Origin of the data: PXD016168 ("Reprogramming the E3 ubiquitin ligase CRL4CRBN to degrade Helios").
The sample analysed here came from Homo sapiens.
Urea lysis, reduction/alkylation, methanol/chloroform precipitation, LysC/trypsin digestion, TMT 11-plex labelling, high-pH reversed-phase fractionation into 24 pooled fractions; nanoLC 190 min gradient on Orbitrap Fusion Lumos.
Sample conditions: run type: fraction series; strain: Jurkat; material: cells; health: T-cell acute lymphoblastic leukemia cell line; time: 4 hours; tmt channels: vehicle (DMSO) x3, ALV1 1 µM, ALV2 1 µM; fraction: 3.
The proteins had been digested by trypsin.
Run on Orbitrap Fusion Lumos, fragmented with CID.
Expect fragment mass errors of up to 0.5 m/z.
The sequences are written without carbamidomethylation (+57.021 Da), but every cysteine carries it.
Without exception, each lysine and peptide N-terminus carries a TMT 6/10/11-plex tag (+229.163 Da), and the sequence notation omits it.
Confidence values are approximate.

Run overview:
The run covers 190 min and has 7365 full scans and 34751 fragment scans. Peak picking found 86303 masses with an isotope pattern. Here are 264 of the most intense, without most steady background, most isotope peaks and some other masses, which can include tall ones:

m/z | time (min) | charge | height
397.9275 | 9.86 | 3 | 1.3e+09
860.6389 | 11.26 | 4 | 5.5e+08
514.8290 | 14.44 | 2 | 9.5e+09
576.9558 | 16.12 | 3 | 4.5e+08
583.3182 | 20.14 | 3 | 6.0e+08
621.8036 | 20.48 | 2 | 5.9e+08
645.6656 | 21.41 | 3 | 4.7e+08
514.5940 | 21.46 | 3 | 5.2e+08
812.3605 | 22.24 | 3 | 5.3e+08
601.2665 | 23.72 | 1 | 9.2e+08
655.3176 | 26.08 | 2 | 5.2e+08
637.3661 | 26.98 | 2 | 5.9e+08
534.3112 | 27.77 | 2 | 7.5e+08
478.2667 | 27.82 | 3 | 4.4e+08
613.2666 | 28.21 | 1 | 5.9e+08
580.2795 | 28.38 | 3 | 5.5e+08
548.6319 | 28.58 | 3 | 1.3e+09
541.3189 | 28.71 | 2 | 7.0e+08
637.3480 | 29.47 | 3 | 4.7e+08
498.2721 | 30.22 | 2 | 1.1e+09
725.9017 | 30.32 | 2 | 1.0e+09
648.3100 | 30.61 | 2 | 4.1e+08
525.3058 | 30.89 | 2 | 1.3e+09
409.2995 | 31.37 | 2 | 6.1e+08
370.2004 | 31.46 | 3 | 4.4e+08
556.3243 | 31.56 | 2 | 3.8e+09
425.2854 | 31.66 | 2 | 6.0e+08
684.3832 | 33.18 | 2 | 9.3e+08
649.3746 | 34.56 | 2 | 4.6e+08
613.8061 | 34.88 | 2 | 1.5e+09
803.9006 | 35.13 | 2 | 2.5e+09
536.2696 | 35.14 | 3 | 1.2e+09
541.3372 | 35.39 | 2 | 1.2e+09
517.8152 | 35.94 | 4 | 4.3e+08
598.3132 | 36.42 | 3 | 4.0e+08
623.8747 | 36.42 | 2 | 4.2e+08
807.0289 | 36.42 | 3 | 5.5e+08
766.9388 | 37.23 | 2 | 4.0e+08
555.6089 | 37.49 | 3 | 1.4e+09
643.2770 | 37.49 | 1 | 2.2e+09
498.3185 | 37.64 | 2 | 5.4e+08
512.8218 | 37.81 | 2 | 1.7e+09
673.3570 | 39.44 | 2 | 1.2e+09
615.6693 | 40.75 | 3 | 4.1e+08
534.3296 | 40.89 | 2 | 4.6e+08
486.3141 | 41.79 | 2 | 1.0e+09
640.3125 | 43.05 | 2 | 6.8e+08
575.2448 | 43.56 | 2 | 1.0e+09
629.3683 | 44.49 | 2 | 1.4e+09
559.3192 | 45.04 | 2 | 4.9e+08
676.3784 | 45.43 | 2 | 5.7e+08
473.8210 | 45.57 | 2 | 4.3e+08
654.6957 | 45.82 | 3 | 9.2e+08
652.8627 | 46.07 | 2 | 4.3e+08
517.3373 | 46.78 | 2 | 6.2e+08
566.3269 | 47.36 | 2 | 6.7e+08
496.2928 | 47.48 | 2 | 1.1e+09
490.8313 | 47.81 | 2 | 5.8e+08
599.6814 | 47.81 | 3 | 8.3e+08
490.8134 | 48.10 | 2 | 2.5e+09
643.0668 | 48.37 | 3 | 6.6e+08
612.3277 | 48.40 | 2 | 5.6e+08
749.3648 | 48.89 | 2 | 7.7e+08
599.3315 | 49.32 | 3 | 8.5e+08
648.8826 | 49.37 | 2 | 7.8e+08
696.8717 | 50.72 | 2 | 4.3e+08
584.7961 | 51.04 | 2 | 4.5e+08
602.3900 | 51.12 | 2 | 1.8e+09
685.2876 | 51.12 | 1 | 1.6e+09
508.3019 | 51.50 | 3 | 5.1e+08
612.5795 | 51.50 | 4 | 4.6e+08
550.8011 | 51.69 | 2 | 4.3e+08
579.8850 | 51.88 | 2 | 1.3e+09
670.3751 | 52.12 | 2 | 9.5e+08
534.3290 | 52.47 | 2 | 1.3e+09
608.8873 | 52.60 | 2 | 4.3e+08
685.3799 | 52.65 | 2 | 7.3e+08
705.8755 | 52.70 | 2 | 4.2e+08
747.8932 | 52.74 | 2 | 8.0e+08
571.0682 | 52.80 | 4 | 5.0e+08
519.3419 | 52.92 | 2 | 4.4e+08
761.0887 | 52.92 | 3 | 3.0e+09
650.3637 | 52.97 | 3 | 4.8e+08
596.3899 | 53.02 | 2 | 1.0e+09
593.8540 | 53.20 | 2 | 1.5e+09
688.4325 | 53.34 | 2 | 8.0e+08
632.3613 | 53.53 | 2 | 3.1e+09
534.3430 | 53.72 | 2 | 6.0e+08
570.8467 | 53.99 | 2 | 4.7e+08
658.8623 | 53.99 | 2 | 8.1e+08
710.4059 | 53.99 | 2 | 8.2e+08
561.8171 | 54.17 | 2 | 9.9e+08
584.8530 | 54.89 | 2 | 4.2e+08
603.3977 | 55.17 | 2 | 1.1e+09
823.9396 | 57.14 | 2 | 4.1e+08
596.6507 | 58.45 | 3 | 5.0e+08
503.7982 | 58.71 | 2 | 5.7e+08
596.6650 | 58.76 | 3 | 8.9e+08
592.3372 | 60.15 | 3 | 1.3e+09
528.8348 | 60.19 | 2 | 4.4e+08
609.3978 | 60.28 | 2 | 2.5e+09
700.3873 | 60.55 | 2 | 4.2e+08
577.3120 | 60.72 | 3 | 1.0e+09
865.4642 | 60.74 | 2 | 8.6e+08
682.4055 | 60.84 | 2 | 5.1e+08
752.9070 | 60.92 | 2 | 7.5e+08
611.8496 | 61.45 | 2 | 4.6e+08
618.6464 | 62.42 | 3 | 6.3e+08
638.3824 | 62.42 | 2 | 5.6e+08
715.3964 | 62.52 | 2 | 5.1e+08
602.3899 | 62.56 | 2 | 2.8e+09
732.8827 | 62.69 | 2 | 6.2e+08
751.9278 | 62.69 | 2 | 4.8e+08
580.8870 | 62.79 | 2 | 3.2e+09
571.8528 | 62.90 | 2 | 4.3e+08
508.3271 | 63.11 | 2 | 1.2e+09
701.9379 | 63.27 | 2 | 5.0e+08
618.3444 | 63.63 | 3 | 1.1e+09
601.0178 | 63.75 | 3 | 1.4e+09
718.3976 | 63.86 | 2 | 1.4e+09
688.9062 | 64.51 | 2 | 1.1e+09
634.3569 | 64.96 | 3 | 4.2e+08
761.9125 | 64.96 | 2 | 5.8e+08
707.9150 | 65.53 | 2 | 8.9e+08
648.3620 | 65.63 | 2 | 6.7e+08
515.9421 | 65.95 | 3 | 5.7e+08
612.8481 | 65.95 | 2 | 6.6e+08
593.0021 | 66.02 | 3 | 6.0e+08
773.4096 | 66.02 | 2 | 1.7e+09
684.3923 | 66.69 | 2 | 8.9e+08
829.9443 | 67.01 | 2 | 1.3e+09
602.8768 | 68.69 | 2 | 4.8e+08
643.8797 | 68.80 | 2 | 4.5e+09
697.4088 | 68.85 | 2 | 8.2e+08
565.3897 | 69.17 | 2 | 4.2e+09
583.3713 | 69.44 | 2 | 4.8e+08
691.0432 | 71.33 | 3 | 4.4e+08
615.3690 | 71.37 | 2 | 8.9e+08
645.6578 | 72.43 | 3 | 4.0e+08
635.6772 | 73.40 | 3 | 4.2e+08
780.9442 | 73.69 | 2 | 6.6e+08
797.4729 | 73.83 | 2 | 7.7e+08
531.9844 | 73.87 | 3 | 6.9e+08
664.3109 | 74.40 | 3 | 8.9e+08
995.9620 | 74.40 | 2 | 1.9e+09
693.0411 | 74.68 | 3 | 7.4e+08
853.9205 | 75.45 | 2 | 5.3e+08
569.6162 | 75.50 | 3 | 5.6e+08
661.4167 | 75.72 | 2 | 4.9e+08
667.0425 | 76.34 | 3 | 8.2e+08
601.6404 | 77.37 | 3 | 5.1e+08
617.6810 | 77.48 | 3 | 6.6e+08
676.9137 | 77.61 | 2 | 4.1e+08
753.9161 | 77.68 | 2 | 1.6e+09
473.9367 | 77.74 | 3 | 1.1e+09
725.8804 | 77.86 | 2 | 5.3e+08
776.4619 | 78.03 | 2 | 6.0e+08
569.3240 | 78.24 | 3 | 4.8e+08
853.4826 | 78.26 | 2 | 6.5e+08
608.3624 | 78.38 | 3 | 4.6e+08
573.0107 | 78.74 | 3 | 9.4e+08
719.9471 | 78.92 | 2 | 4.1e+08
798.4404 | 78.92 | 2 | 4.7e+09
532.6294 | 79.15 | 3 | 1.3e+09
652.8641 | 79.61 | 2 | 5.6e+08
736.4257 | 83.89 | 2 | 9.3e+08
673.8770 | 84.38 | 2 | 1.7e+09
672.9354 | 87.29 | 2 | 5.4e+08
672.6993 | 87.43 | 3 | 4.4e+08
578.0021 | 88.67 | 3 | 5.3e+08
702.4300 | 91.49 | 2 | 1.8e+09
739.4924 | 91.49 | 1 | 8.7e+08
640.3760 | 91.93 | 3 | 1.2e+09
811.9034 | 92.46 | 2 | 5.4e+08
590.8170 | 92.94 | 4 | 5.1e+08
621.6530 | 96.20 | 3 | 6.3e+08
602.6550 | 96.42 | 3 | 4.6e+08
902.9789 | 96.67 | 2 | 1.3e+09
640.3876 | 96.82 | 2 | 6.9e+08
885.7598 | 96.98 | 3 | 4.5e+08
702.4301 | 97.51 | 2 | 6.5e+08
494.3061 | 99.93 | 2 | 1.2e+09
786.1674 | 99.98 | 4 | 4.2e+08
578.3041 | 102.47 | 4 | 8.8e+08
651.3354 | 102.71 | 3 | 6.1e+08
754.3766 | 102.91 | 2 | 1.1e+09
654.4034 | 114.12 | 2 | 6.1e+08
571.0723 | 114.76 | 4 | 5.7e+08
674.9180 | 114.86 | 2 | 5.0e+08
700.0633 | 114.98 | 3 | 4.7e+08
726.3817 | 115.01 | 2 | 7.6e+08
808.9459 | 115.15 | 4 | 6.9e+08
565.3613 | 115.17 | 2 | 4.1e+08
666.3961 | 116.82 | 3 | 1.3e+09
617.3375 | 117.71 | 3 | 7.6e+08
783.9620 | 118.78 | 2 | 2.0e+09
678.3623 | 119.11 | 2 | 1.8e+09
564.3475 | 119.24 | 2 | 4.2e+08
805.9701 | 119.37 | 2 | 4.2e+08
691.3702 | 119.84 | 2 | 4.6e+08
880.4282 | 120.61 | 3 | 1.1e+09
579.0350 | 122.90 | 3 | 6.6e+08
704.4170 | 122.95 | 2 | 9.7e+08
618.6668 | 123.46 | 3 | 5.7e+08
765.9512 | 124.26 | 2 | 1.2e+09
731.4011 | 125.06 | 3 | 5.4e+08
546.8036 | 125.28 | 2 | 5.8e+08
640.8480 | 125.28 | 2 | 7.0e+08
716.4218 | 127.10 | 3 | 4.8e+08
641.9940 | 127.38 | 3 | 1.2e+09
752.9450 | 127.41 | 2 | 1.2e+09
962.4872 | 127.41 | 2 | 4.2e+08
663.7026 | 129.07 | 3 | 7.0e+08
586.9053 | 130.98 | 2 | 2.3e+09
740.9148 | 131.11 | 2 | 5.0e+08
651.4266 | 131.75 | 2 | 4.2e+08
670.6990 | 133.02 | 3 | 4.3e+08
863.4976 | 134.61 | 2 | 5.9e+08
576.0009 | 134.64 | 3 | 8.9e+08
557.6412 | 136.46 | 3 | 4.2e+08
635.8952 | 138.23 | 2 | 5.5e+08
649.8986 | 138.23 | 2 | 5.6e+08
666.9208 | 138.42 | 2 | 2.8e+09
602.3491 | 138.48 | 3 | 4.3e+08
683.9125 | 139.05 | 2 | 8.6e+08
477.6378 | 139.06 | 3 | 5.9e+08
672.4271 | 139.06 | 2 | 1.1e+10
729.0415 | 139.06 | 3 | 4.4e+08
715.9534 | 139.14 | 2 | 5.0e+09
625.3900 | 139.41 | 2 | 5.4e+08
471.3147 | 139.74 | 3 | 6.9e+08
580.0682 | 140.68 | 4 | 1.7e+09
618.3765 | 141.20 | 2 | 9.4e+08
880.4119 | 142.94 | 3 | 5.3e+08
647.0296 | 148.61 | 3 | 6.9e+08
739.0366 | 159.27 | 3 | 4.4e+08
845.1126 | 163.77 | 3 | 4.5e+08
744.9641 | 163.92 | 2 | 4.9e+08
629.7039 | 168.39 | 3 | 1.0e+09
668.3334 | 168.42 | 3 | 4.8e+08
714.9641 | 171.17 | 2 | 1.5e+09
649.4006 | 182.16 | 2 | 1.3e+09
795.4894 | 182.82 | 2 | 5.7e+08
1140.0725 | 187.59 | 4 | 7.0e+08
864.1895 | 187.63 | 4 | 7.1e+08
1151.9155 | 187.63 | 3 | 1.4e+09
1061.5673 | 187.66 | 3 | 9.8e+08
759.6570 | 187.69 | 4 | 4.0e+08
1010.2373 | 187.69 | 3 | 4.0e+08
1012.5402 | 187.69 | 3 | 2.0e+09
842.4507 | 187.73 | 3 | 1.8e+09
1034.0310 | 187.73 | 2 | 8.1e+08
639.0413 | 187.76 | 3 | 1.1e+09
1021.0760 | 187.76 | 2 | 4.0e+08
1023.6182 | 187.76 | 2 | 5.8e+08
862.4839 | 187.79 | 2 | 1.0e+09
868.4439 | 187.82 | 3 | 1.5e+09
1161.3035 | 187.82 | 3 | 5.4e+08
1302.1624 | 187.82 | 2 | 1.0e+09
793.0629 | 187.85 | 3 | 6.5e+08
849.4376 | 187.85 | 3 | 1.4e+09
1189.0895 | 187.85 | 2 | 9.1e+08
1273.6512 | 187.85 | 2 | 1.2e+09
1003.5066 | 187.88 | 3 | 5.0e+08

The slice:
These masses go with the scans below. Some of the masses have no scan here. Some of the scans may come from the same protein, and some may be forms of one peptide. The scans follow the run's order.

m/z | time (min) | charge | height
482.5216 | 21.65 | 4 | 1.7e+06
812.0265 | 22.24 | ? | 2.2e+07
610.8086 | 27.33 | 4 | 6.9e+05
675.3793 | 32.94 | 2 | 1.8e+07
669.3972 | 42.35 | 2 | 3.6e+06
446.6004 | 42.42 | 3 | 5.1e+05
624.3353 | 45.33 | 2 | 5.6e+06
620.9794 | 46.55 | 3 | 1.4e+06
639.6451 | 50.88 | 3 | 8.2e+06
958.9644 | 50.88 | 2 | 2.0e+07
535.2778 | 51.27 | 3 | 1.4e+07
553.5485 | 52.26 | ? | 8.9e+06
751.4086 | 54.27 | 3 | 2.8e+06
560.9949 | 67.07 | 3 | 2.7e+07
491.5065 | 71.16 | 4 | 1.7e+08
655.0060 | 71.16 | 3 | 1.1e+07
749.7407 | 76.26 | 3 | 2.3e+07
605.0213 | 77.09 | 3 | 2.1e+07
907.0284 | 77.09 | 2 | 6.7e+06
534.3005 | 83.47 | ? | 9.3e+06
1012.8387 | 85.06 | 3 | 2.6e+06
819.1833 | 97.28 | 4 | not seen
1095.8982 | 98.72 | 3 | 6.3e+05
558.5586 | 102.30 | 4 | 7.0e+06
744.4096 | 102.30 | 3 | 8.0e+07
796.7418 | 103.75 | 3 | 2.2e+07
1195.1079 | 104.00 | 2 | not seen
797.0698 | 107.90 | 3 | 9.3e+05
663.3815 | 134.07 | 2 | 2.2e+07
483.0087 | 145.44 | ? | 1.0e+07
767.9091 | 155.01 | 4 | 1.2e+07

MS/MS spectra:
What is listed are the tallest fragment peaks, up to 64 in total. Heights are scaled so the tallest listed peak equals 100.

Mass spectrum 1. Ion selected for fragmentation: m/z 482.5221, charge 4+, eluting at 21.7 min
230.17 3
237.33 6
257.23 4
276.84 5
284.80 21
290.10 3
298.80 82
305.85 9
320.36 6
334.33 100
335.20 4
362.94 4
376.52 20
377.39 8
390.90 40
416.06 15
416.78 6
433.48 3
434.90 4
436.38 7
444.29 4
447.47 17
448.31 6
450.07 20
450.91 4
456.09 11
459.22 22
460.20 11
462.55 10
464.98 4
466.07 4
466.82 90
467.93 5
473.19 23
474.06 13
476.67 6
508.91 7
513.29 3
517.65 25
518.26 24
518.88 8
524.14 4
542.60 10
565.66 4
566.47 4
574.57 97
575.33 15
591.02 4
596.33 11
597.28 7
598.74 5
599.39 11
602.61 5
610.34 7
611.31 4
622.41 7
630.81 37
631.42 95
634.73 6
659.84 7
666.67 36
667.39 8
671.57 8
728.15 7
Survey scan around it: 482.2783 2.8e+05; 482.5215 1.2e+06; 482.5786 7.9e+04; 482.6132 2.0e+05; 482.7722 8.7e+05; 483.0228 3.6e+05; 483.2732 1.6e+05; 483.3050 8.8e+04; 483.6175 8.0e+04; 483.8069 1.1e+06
First choice: TQHAILYM(ox)NPHK, probability 0.99
Marked peaks: b3(2+) (298.80), y3(2+) (305.85), b4(2+) (334.33), y1 (376.52), b5(2+) (390.90), b6(2+) (447.47), b2 (459.22), y2 (513.29), y6(2+) (517.65), y7(2+) (574.57), b3 (596.33), y3 (610.34), y8(2+) (630.81), y9(2+) (666.67), b4 (667.39)

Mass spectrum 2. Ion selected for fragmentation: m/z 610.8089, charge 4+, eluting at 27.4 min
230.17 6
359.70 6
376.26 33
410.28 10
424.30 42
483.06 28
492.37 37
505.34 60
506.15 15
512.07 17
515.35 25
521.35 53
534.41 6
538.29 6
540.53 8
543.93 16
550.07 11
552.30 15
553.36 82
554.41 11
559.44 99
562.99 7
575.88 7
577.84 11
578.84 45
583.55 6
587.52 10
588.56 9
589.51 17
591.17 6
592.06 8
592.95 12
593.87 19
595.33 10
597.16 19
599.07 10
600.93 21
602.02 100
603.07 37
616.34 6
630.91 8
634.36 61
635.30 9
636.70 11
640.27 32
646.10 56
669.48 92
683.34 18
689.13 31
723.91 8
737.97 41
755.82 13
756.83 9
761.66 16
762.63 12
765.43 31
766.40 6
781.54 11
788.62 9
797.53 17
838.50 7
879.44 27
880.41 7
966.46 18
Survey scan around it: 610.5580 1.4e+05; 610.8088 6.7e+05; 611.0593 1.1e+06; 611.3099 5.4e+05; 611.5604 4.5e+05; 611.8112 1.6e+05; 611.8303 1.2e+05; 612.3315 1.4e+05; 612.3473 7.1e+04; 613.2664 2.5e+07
First choice: KMEPYDDHSNMEEK, probability 0.99
Marked peaks: b2(2+) (359.70), y1 (376.26), b3(2+) (424.30), b8(3+) (492.37), y2 (505.34), y2+i (506.15), b9(3+) (521.35), y7(2+) (552.30), a1 (559.44), b1 (587.52), y8-H2O(2+) (600.93), y3-H2O (616.34), y3 (634.36), y3+i (635.30), b12(3+) (646.10), b7(2+) (669.48), b13(3+) (689.13), b8(2+) (737.97), y4 (765.43), y4+i (766.40), b9(2+) (781.54), y11(2+) (797.53), b10(2+) (838.50), y5 (879.44), y5+i (880.41), y6 (966.46)

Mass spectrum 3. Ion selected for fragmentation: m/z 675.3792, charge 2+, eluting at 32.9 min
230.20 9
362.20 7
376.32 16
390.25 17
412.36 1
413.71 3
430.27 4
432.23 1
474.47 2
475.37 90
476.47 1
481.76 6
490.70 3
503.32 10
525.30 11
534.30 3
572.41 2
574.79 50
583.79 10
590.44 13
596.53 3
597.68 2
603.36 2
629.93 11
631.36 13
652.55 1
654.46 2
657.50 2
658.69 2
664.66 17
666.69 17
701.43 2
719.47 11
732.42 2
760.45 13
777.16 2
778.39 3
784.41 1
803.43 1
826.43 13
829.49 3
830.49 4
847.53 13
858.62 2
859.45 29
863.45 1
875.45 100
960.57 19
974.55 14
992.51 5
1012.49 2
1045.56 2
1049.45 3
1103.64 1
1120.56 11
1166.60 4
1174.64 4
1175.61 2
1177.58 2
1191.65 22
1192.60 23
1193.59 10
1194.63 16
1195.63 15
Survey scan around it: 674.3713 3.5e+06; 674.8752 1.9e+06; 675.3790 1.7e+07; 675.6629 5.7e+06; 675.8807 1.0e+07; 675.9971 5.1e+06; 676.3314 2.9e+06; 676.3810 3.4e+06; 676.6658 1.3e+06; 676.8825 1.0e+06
First choice: CLQEDVK, probability 0.99
Marked peaks: a1 (362.20), y1 (376.32), b1 (390.25), y2 or a2 (475.37), b2 (503.32), y3 (590.44), a3 (603.36), b3 (631.36), prec-H2O(2+) (666.69), y4-H2O (701.43), y4 (719.47), a4 (732.42), b4 (760.45), y5-H2O (829.49), y5-NH3 (830.49), y5 (847.53), b5 (875.45), y6 (960.57), b6 (974.55)

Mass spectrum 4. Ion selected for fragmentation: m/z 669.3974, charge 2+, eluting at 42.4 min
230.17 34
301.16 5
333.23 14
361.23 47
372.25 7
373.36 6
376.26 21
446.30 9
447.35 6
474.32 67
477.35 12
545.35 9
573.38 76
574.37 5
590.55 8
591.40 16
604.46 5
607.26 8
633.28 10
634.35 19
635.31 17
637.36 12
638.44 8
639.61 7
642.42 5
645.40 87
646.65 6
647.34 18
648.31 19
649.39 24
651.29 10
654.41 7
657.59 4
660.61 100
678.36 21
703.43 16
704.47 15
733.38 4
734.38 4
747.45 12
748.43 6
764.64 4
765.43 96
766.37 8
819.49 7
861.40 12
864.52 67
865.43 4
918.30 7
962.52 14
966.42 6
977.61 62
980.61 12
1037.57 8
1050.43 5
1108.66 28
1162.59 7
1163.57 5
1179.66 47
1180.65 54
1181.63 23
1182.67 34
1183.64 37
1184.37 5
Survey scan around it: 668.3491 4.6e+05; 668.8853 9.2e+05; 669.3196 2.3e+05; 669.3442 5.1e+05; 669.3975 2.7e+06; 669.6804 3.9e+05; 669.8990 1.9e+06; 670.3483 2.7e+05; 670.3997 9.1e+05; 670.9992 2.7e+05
First choice: MLVSSNTK, probability 0.99
Marked peaks: a1 (333.23), b1 (361.23), y1 (376.26), a2 (446.30), b2 (474.32), y2 (477.35), a3 (545.35), b3 (573.38), y3 (591.40), b4-H2O (642.42), prec-H2O(2+) (660.61), y4 (678.36), b5 (747.45), y5 (765.43), y5+i (766.37), b6 (861.40), y6 (864.52), y6+i (865.43), b7 (962.52), y7 (977.61)

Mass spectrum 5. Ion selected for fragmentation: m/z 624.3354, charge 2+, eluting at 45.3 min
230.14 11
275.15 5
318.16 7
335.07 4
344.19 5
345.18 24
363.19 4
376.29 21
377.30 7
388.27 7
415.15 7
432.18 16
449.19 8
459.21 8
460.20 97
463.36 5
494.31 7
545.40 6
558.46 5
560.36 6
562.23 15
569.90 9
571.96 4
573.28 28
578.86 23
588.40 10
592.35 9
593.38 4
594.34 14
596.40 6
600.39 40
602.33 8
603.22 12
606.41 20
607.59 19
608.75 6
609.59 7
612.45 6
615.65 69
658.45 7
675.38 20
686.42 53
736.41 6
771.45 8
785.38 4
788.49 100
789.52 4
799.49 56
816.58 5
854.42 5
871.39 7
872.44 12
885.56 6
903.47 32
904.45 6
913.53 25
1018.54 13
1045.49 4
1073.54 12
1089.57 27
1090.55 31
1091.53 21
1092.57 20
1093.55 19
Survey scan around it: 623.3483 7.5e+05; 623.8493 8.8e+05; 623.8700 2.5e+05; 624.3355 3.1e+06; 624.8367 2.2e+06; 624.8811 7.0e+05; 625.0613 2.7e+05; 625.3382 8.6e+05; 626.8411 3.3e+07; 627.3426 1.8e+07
First choice: DDILINCR, probability 0.99
Marked peaks: y2-NH3 (318.16), y2 (335.07), b1 (345.18), a2 or y3-NH3 (432.18), y3 (449.19), b2 (460.20), y4 (562.23), b3 (573.28), prec-H2O(2+) (615.65), y5 (675.38), b4 (686.42), y6-NH3 or a5 (771.45), y6 (788.49), y6+i (789.52), b5 (799.49), y7 (903.47), y7+i (904.45), b6 (913.53), b7 (1073.54)

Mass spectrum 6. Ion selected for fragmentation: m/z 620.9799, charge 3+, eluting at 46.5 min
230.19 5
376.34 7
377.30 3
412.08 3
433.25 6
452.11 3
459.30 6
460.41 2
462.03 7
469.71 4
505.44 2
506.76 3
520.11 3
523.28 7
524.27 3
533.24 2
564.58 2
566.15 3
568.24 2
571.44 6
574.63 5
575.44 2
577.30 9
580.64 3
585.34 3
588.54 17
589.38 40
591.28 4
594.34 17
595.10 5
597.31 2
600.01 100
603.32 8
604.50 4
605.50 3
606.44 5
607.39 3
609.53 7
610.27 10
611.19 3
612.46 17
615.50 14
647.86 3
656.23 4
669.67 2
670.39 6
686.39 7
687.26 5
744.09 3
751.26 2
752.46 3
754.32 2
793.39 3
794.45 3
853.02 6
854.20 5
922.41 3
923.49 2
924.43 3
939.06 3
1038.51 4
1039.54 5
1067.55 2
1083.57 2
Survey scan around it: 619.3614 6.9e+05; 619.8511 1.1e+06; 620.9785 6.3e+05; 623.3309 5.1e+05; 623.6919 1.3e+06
First choice: MATPYMNHYM(ox)K, probability 0.99
Marked peaks: y1 (376.34), y1+i (377.30), y2 (523.28), y2+i (524.27), b3 (533.24), b8(2+) (588.54), b4-H2O (612.46), y3 (686.39), b5 (793.39), b6 (924.43), b7 (1038.51)

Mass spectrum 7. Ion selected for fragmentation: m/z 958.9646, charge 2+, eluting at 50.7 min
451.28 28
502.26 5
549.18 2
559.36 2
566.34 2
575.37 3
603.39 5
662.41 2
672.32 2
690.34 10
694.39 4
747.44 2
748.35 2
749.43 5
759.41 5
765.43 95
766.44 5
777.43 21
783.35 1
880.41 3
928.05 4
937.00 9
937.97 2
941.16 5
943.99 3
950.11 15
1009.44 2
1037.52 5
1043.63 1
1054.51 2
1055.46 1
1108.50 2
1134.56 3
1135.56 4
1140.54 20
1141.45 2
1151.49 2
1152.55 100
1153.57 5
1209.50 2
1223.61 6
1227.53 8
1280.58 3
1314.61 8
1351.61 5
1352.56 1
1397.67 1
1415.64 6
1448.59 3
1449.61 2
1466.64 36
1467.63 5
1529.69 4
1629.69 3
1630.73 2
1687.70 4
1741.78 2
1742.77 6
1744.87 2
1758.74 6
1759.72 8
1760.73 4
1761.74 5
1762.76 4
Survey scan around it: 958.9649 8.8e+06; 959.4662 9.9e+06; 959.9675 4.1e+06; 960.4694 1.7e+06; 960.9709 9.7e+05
First choice: GTNTSSPYDAGADYLR, probability 0.99
Marked peaks: y3 (451.28), b3 (502.26), y4 (566.34), a4 (575.37), b4 (603.39), a5 (662.41), b5-H2O (672.32), b5 (690.34), y6 (694.39), y7-H2O (747.44), a6 (749.43), b6-H2O (759.41), y7 (765.43), y7+i (766.44), b6 (777.43), y8 (880.41), prec-H2O(2+) (950.11), b8 (1037.52), b9-H2O (1134.56), b9-NH3 (1135.56), y10 (1140.54), y10+i (1141.45), b9 (1152.55), b9+i (1153.57), b10 (1223.61), y11 (1227.53), b11 (1280.58), y12 (1314.61), b12 (1351.61), b12+i (1352.56), y13-H2O (1397.67), y13 (1415.64), b13-H2O (1448.59), b13 (1466.64), b13+i (1467.63), y14 (1529.69), b14 (1629.69), b15 (1742.77)

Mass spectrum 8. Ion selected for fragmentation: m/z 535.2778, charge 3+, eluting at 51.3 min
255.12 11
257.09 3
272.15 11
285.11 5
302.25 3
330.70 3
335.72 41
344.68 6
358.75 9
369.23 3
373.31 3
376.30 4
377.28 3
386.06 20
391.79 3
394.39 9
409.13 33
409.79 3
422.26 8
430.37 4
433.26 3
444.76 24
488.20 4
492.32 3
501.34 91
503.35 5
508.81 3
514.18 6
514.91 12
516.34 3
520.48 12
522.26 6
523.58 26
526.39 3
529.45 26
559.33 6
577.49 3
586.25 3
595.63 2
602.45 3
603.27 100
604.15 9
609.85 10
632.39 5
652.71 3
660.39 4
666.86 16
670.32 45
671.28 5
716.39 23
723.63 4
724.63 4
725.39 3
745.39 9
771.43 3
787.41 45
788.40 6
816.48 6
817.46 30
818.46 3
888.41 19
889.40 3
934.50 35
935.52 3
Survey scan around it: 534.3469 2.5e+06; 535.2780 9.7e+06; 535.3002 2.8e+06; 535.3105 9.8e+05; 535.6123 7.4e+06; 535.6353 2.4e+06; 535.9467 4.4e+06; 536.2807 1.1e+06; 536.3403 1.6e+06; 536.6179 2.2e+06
First choice: SGNDIAFHFNPR, probability 0.99
Marked peaks: y2-NH3 (255.12), y2 (272.15), y5(2+) (335.72), b5(2+) (358.75), y3 (386.06), b6(2+) (394.39), y6(2+) (409.13), y7(2+) (444.76), b3 (488.20), y8(2+) (501.34), prec-H2O(3+) (529.45), b4-NH3 (586.25), b4 (603.27), b4+i (604.15), b9(2+) (609.85), b10(2+) (666.86), y5 (670.32), y5+i (671.28), b5 (716.39), b6 (787.41), b6+i (788.40), y6 (817.46), y6+i (818.46), y7 (888.41), y7+i (889.40), b7 (934.50), b7+i (935.52)

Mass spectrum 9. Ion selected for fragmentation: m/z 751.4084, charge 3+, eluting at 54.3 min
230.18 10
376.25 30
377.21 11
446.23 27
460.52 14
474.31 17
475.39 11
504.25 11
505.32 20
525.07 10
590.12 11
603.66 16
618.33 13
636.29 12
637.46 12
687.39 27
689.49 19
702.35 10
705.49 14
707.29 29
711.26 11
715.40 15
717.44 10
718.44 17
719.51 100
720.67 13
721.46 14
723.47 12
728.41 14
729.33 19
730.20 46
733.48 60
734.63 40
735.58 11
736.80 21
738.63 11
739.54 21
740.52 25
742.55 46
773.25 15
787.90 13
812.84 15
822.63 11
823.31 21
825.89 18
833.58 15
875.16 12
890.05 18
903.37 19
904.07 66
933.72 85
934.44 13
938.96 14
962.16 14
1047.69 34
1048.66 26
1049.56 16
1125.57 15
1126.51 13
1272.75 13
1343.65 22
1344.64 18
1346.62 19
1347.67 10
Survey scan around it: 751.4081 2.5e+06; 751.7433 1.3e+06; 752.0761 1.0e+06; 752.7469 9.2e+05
First choice: unknown

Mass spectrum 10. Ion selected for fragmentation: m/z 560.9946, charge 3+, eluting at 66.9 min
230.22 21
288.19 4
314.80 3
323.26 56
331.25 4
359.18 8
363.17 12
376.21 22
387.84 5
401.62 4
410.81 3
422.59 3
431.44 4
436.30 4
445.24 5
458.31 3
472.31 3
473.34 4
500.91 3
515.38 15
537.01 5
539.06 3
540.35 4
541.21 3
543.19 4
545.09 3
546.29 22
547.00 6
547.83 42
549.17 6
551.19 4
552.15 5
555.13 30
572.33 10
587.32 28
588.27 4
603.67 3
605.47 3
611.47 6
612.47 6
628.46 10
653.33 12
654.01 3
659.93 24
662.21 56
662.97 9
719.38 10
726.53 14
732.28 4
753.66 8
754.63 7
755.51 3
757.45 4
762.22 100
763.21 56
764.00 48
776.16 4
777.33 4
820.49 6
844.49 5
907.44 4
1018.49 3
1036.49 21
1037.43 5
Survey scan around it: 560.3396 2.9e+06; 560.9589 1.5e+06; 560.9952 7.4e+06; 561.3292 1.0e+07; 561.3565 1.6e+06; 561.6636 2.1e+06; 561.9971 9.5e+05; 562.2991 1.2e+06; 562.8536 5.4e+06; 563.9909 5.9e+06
First choice: EVNFTSELRK, probability 0.99
Marked peaks: y3(2+) (323.26), a1 (331.25), b1 (359.18), y1 (376.21), b5(2+) (410.81), y5(2+) (431.44), b2 (458.31), y2-NH3 (515.38), y7-H2O(2+) (546.29), b3 (572.33), y8(2+) (612.47), y3-NH3 (628.46), y9(2+) (662.21), b4 (719.38), y4-NH3 (757.45), b5 (820.49), b6 (907.44), b7-H2O (1018.49), b7 (1036.49), b7+i (1037.43)

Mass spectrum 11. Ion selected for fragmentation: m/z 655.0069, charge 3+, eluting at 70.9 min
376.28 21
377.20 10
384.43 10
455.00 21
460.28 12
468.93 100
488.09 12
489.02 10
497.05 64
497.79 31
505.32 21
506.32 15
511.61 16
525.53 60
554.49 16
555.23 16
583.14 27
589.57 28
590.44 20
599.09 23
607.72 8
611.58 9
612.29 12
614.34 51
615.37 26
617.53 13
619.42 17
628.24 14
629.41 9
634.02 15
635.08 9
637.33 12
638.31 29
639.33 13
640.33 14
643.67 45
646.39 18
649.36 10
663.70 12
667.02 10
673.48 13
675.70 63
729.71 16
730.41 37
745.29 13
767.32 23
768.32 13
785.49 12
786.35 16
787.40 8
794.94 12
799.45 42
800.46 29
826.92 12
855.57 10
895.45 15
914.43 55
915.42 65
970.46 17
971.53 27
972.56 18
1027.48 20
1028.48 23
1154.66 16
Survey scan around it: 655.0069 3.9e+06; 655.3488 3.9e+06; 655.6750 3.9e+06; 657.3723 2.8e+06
First choice: VAVDGQHLFEYYHR, probability 0.98
Marked peaks: b7(2+) (468.93), b8(2+) (525.53), b9(2+) (599.09), b4 (614.34), b4+i (615.37), y4 (638.31), y4+i (639.33), y10(2+) (675.70), y5 (767.32), y5+i (768.32), b6 (799.45), y6 (914.43), y7 (1027.48)

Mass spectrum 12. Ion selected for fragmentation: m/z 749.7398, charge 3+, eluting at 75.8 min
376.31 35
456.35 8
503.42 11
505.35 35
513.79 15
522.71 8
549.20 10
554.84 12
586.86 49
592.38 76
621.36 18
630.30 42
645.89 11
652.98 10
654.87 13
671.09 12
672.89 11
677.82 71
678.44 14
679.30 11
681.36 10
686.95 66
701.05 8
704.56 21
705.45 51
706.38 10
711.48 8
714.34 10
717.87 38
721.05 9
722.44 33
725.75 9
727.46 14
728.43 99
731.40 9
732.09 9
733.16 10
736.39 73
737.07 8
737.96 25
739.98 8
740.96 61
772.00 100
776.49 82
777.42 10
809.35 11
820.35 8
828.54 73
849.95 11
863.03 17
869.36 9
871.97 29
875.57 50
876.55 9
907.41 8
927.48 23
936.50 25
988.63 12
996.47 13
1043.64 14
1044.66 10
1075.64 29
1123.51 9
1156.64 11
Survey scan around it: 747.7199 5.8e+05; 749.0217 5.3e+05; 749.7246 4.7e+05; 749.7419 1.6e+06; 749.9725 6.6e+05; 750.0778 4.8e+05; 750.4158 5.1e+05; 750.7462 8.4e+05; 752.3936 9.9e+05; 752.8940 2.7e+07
First choice: GM(ox)DASLSHQSLVALSEK, probability 0.99
Marked peaks: y1 (376.31), y2 (505.35), b8-H2O(2+) (513.79), b8(2+) (522.71), b3 (549.20), b9(2+) (586.86), y3 (592.38), b10-H2O(2+) (621.36), b10(2+) (630.30), y10(2+) (671.09), b11-H2O(2+) (677.82), b11(2+) (686.95), y4 (705.45), y4+i (706.38), y11(2+) (714.34), b12-H2O(2+) (727.46), b12(2+) (736.39), b13(2+) (772.00), y5 (776.49), y5+i (777.42), b6 (820.35), b14(2+) (828.54), y14(2+) (849.95), b15-H2O(2+) (863.03), b15(2+) (871.97), y6 (875.57), y6+i (876.55), b7 or y15(2+) (907.41), b16-H2O(2+) (927.48), b16(2+) (936.50), y7 (988.63), y8 (1075.64)

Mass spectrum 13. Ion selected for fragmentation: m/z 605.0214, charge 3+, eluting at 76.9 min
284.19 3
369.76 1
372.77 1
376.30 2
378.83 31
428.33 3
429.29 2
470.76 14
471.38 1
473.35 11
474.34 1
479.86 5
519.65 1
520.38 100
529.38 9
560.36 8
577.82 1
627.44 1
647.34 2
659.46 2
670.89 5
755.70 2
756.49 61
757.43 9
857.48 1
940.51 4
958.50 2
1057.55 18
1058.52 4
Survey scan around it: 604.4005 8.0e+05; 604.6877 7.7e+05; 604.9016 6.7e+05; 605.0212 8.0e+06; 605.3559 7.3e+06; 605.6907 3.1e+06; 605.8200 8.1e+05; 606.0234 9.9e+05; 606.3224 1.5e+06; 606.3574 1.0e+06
First choice: SSDQPLTVPVSPK, probability 0.99
Marked peaks: y5(2+) (378.83), y6(2+) (428.33), b7-H2O(2+) (470.76), y2 (473.35), y2+i (474.34), b7(2+) (479.86), b8-H2O(2+) (520.38), b8(2+) (529.38), y3 (560.36), b4 (647.34), y4 (659.46), b11(2+) (670.89), y5 (756.49), y5+i (757.43), b6 (857.48), b7-H2O (940.51), b7 (958.50), b8 (1057.55), b8+i (1058.52)

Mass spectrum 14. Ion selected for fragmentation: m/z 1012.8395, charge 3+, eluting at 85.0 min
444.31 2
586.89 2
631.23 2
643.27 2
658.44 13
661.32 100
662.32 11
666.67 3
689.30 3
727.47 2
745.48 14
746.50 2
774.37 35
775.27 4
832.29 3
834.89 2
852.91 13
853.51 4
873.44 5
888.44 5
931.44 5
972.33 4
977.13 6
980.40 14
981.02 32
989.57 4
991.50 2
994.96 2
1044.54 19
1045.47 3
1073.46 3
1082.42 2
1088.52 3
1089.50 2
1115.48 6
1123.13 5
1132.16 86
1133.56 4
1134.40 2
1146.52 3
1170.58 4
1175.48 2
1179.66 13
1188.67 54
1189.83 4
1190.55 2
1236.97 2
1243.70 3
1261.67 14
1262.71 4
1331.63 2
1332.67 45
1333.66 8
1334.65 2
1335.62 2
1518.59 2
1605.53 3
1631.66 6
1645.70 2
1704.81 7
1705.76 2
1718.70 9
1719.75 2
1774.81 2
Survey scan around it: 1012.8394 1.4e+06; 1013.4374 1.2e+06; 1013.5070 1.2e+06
First choice: ITTLSPM(ox)GSGAAPSEESSSQVLPSSSQR, probability 0.99
Marked peaks: b2 (444.31), y6-H2O (643.27), b4 (658.44), y6 (661.32), y6+i (662.32), b5-H2O (727.47), b5 (745.48), b5+i (746.50), y7 (774.37), y7+i (775.27), y16(2+) (852.91), y8 (873.44), b17(2+) (931.44), b7 (989.57), b20-H2O(2+) (1073.46), y10 (1088.52), y10+i (1089.50), b21-H2O(2+) (1123.13), b21(2+) (1132.16), b9 (1133.56), b9+i (1134.40), y23(2+) (1146.52), y11 (1175.48), b22-H2O(2+) (1179.66), b22(2+) (1188.67), b11-H2O (1243.70), b11 (1261.67), b12 (1332.67), b12+i (1333.66), y16 (1704.81), y16+i (1705.76), b16 (1774.81)

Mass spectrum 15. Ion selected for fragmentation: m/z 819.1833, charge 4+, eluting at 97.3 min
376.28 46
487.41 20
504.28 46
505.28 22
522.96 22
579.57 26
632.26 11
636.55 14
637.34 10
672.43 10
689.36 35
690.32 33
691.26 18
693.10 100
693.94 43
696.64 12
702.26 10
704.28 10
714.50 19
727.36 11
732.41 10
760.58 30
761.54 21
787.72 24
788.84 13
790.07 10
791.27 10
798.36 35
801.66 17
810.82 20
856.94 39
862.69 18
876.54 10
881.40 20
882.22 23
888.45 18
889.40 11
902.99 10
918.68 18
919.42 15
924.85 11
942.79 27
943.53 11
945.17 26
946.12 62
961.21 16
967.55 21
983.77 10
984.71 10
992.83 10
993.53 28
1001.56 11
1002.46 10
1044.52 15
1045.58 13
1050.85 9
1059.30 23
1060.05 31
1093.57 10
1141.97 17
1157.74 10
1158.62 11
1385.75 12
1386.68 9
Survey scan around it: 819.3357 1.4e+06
First choice: not identified

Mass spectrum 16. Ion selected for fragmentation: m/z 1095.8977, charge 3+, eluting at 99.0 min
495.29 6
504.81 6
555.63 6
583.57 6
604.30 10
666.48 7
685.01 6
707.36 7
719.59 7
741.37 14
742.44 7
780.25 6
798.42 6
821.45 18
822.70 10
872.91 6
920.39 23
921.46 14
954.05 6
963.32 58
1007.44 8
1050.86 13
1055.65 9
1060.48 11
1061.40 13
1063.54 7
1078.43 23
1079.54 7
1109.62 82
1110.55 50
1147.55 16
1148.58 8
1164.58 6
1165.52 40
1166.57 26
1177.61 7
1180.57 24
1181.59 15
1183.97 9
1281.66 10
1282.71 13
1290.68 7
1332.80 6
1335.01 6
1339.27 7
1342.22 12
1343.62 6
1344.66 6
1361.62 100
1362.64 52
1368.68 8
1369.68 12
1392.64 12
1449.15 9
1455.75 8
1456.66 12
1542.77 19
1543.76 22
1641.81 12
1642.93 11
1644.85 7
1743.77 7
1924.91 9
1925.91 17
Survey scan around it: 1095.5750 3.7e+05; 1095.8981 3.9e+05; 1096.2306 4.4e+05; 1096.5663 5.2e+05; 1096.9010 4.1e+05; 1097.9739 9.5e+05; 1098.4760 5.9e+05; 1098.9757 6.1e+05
First choice: SSSSEGGVSASPVPSVVSSSTAPSALHTLQSR, probability 0.99
Marked peaks: y5 (604.30), y13(2+) (685.01), b5 (707.36), y6 (741.37), y6+i (742.44), y16(2+) or b7 (821.45), b17(2+) (872.91), b8 (920.39), b8+i (921.46), y19-H2O(2+) (954.05), y19(2+) (963.32), b9 (1007.44), b10-H2O (1060.48), b10 (1078.43), b10+i (1079.54), y10 (1109.62), y10+i (1110.55), b11-H2O (1147.55), b11-H2O+i (1148.58), b11 (1165.52), b11+i (1166.57), y11 (1180.57), y11+i (1181.59), y24(2+) (1183.97), y12 (1281.66), b27-H2O(2+) (1332.80), b13-H2O (1343.62), b13-NH3 (1344.66), b13 (1361.62), b13+i (1362.64), y13 (1368.68), b28(2+) (1392.64), b29(2+) (1449.15), y14 (1455.75), y15 (1542.77), y15+i (1543.76), y16 (1641.81), y16+i (1642.93), b16 (1644.85), b17 (1743.77), y19 (1924.91)

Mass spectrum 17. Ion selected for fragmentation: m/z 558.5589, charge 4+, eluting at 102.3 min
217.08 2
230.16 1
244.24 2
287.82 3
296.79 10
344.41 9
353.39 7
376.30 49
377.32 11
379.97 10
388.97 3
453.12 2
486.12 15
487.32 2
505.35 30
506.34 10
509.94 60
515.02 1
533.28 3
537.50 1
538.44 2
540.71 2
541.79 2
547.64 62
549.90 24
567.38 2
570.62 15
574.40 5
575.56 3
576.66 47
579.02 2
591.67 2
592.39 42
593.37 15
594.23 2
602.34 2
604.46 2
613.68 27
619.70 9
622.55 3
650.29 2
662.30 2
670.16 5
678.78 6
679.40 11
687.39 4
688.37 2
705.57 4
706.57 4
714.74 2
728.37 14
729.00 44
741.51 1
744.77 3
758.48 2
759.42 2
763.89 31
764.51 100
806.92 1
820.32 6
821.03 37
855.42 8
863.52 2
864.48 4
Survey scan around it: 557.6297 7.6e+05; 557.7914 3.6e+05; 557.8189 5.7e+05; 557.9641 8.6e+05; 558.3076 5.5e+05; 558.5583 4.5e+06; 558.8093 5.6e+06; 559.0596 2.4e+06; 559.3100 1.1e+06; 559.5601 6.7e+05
Relative to scan 12, the neutral mass is about 15.99 Da lighter. Recurring here: scan 12's y1, y2 and y3. Moved by the same mass, divided by the ion's charge: scan 12's b3 to 533.28, b9(2+) to 579.02, b10(2+) to 622.55, b11(2+) to 678.78, b12(2+) to 728.37.
First choice: GMDASLSHQSLVALSEK, probability 0.99
Marked peaks: y3(2+) (296.79), y4(2+) (353.39), y1 (376.30), y1+i (377.32), y2 (505.35), y2+i (506.34), b3 (533.28), y3-H2O (574.40), b9(2+) (579.02), y3 (592.39), y3+i (593.37), y9(2+) (602.34), b4 (604.46), b10-H2O(2+) or b10-NH3(2+) (613.68), b10(2+) (622.55), b11(2+) (678.78), y4-H2O (687.39), y4-H2O+i (688.37), b12(2+) (728.37), y5-H2O (758.48), b13(2+) (763.89)

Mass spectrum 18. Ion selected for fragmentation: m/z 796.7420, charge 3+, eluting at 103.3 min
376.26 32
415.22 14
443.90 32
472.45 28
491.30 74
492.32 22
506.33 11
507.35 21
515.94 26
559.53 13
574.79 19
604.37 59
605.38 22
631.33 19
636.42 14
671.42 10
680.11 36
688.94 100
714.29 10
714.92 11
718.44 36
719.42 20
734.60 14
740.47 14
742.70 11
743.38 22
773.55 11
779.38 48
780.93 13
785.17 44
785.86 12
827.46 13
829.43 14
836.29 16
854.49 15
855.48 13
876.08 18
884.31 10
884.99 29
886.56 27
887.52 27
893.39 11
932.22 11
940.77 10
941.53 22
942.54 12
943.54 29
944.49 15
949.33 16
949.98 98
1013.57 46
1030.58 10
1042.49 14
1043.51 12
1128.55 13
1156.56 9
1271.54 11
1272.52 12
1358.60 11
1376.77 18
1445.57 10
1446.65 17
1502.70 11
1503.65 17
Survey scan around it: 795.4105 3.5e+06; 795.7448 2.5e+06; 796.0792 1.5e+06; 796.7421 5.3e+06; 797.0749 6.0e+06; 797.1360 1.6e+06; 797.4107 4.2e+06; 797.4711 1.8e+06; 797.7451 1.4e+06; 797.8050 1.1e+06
First choice: IYSFNSTNDSSGPANLDK, probability 0.99
Marked peaks: y1 (376.26), y6(2+) (443.90), y7(2+) (472.45), y2 (491.30), y2+i (492.32), b2 (506.33), y8(2+) (515.94), y9(2+) (559.53), y3 (604.37), y3+i (605.38), b9(2+) (636.42), b10(2+) (680.11), b11-H2O(2+) (714.29), y4 (718.44), y4+i (719.42), b4 (740.47), b5 (854.49), y6 (886.56), b15(2+) (893.39), b6 (941.53), b6+i (942.54), y7 (943.54), y7+i (944.49), y8-NH3 (1013.57), y8 (1030.58), b7 (1042.49), a8 (1128.55), b8 (1156.56), b9 (1271.54), b10 (1358.60), b11 (1445.57), b12 (1502.70)

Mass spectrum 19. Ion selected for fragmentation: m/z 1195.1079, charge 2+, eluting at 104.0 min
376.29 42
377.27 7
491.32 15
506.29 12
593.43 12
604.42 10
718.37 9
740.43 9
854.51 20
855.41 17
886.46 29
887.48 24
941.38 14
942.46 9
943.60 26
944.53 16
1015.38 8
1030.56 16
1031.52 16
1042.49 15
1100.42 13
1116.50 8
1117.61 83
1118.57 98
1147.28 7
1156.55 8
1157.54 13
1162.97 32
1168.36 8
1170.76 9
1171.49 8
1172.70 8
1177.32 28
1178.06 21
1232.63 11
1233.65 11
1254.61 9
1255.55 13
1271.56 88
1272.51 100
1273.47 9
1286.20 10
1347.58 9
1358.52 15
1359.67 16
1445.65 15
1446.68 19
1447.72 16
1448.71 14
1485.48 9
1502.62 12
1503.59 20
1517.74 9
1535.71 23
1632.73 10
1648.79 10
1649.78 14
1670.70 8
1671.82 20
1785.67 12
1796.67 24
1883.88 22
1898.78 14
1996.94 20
Compared with scan 18, this peptide measures about 1.00 Da heavier. Shared peaks include that scan's b7, y1, y2, y3, y4, y6, y7 and y8.
First choice: IYSFNSTN(deam)DSSGPANLDK, probability 0.55; alternatively IYSFNSTNDSSGPAN(deam)LDK, probability 0.35
Marked peaks for the first candidate: y1 (376.29), y1+i (377.27), y2 (491.32), b2 (506.29), b3 (593.43), y3 (604.42), y4 (718.37), b4 (740.43), b5 (854.51), y6 (886.46), b6 (941.38), y7 (943.60), y7+i (944.53), y8 (1030.56), b7 (1042.49), y9 (1117.61), b8 (1157.54), y10 (1232.63), y10+i (1233.65), b9-H2O (1254.61), b9-NH3 (1255.55), b9 (1272.51), b9+i (1273.47), y11 (1347.58), b10 (1359.67), b11 (1446.68), b11+i (1447.72), y12 (1448.71), b12 (1503.59), y13-H2O (1517.74), y13 (1535.71), y14-NH3 (1632.73), y14 (1649.78), b14 (1671.82), b15 (1785.67), y16 (1883.88), b16 (1898.78), b17-NH3 (1996.94)

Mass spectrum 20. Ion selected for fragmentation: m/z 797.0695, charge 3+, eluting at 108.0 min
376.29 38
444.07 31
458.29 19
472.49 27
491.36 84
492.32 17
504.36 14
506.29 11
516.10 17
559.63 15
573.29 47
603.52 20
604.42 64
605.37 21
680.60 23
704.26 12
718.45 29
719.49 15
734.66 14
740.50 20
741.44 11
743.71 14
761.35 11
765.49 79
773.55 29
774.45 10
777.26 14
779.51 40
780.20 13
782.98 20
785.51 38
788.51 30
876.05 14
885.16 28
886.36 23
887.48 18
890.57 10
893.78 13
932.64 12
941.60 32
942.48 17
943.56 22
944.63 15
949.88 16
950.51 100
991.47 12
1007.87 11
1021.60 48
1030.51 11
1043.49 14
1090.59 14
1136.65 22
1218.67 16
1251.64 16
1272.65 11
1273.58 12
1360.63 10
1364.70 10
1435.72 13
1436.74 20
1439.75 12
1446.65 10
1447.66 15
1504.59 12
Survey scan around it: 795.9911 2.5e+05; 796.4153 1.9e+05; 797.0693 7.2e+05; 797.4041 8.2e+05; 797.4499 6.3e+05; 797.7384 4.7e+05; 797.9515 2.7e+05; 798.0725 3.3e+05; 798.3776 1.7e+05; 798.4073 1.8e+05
Relative to scan 18, this peptide measures about 0.98 Da heavier. Shared peaks include that scan's y2, y3, y4, y6(2+), y7, y7(2+), y8 and y9(2+).
First choice: IYSFN(deam)STNDSSGPANLDK, probability 0.70; alternatively IYSFNSTN(deam)DSSGPANLDK, probability 0.20
The doubt is over which residue is modified.
Marked peaks for the first candidate: y1 (376.29), y6(2+) (444.07), y7(2+) (472.49), y2 (491.36), y2+i (492.32), b2 (506.29), y9(2+) (559.63), y3 (604.42), y3+i (605.37), b10(2+) (680.60), y4 (718.45), y4+i (719.49), b4 (740.50), b4+i (741.44), y7 (943.56), y7+i (944.63), b16(2+) (949.88), y8 (1030.51), b7 (1043.49), b9 (1272.65), b11 (1446.65), y12 (1447.66)

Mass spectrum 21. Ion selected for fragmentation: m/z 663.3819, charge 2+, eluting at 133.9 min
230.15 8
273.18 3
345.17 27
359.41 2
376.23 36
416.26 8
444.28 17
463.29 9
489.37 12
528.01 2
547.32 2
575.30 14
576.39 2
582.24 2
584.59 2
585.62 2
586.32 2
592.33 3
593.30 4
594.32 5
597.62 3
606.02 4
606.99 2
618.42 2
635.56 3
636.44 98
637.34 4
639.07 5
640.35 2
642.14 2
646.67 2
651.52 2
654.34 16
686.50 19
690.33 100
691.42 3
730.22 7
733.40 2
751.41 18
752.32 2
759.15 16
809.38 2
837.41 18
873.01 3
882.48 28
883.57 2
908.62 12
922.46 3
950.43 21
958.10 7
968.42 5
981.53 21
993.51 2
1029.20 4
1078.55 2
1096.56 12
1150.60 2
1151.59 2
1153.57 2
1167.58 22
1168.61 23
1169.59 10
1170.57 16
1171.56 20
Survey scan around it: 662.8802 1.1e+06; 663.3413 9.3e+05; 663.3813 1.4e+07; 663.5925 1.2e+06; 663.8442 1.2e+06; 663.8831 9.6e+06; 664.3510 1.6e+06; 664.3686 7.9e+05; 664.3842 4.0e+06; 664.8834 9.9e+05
First choice: DVMDFIK, probability 0.99
Marked peaks: b1 (345.17), y1 (376.23), a2 (416.26), b2 (444.28), y2 (489.37), a3 (547.32), b3 (575.30), b3+i (576.39), y3-H2O (618.42), y3 (636.44), y3+i (637.34), prec-H2O(2+) (654.34), b4 (690.33), b4+i (691.42), y4-H2O (733.40), y4 (751.41), y4+i (752.32), b5 (837.41), y5 (882.48), y5+i (883.57), a6 (922.46), b6 (950.43), y6 (981.53)

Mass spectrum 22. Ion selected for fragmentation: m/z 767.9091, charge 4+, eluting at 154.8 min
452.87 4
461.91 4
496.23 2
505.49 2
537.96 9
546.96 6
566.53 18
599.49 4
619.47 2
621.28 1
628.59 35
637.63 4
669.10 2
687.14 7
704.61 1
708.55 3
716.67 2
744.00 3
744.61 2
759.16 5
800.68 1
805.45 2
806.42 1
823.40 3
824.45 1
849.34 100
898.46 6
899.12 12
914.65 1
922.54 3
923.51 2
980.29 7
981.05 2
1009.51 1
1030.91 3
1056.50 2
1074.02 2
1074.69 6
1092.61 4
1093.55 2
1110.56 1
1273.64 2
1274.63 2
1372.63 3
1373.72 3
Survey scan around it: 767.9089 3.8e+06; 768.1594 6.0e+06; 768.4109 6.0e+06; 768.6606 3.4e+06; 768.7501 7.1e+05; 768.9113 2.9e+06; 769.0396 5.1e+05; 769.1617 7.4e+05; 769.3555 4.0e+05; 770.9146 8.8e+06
First choice: TFDETVSTYVPLAQQVEDFHKR, probability 0.90
Marked peaks: y12(3+) (566.53), y13(3+) (599.49), b9-H2O(2+) (628.59), y9(2+) (708.55), y16(3+) (716.67), b5 (823.40), b5+i (824.45), y12(2+) (849.34), y13(2+) (898.46), b6 (922.54), b6+i (923.51), y14(2+) (980.29), y16(2+) (1074.02), b8-H2O (1092.61), b8-H2O+i (1093.55), b10 (1372.63), b10+i (1373.72)

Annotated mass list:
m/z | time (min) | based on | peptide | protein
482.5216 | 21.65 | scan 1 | TQHAILYM(ox)NPHK | DHX29
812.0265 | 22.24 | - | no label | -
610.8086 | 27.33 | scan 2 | KMEPYDDHSNMEEK | HAUS6
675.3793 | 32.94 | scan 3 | CLQEDVK | HAUS1
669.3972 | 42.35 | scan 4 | MLVSSNTK | KANSL3
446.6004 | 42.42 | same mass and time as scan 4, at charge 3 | MLVSSNTK | KANSL3
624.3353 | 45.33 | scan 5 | DDILINCR | DCAF6
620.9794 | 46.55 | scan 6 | MATPYMNHYM(ox)K | ZNF280C
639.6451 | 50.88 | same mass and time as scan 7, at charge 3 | GTNTSSPYDAGADYLR | ZNF280C
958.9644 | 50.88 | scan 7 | GTNTSSPYDAGADYLR | ZNF280C
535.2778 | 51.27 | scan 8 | SGNDIAFHFNPR | LGALS9 (or a close relative)
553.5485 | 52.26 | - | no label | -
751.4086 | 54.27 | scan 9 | no label | -
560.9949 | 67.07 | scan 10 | EVNFTSELRK | TPX2
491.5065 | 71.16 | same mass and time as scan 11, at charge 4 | VAVDGQHLFEYYHR | LGALS9
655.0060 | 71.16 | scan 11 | VAVDGQHLFEYYHR | LGALS9
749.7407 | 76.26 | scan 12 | GM(ox)DASLSHQSLVALSEK | HAUS1
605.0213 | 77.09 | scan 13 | SSDQPLTVPVSPK | TPX2
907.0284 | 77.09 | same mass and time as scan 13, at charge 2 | SSDQPLTVPVSPK | TPX2
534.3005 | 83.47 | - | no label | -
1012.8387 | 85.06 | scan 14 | ITTLSPM(ox)GSGAAPSEESSSQVLPSSSQR | KANSL3
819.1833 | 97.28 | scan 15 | no label | -
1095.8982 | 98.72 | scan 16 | SSSSEGGVSASPVPSVVSSSTAPSALHTLQSR | KANSL3
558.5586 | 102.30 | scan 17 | GMDASLSHQSLVALSEK | HAUS1
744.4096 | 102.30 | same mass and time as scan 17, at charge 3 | GMDASLSHQSLVALSEK | HAUS1
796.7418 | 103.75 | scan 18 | IYSFNSTNDSSGPANLDK | DHX29
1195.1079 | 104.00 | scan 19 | IYSFNSTN(deam)DSSGPANLDK (uncertain) | DHX29
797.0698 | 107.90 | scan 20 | IYSFN(deam)STNDSSGPANLDK (site uncertain) | DHX29
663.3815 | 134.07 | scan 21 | DVMDFIK | ZZEF1
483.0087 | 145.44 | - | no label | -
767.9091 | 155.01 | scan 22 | TFDETVSTYVPLAQQVEDFHKR | TPX2

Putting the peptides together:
- Scans 1, 18, 19 and 20: 2 peptides of ATP-dependent RNA helicase DHX29 (DHX29, Q7Z478). These scans cover residues 66-83 and 833-844 of its 1369 residues.
- Scans 3, 12 and 17: 2 peptides of HAUS augmin-like complex subunit 1 (HAUS1, Q96CS2). These scans cover residues 156-162 and 207-223 of its 278 residues.
- Scans 4, 14 and 16: 3 peptides of KAT8 regulatory NSL complex subunit 3 (KANSL3, Q9P2N6). These scans cover residues 229-236, 700-731 and 872-899 of its 904 residues.
- Scans 6 and 7: 2 peptides of Zinc finger protein 280C (ZNF280C, Q8ND82). These scans cover residues 222-237 and 453-463 of its 737 residues.
- Scans 8 and 11: 2 peptides of Galectin-9 (LGALS9, O00182). These scans cover residues 54-65 and 319-332 of its 355 residues. 1 of the peptides could also come from a close relative.
- Scans 10, 13 and 22: 3 peptides of Targeting protein for Xklp2 (TPX2, Q9ULW0). These scans cover residues 280-289, 316-337 and 728-740 of its 747 residues.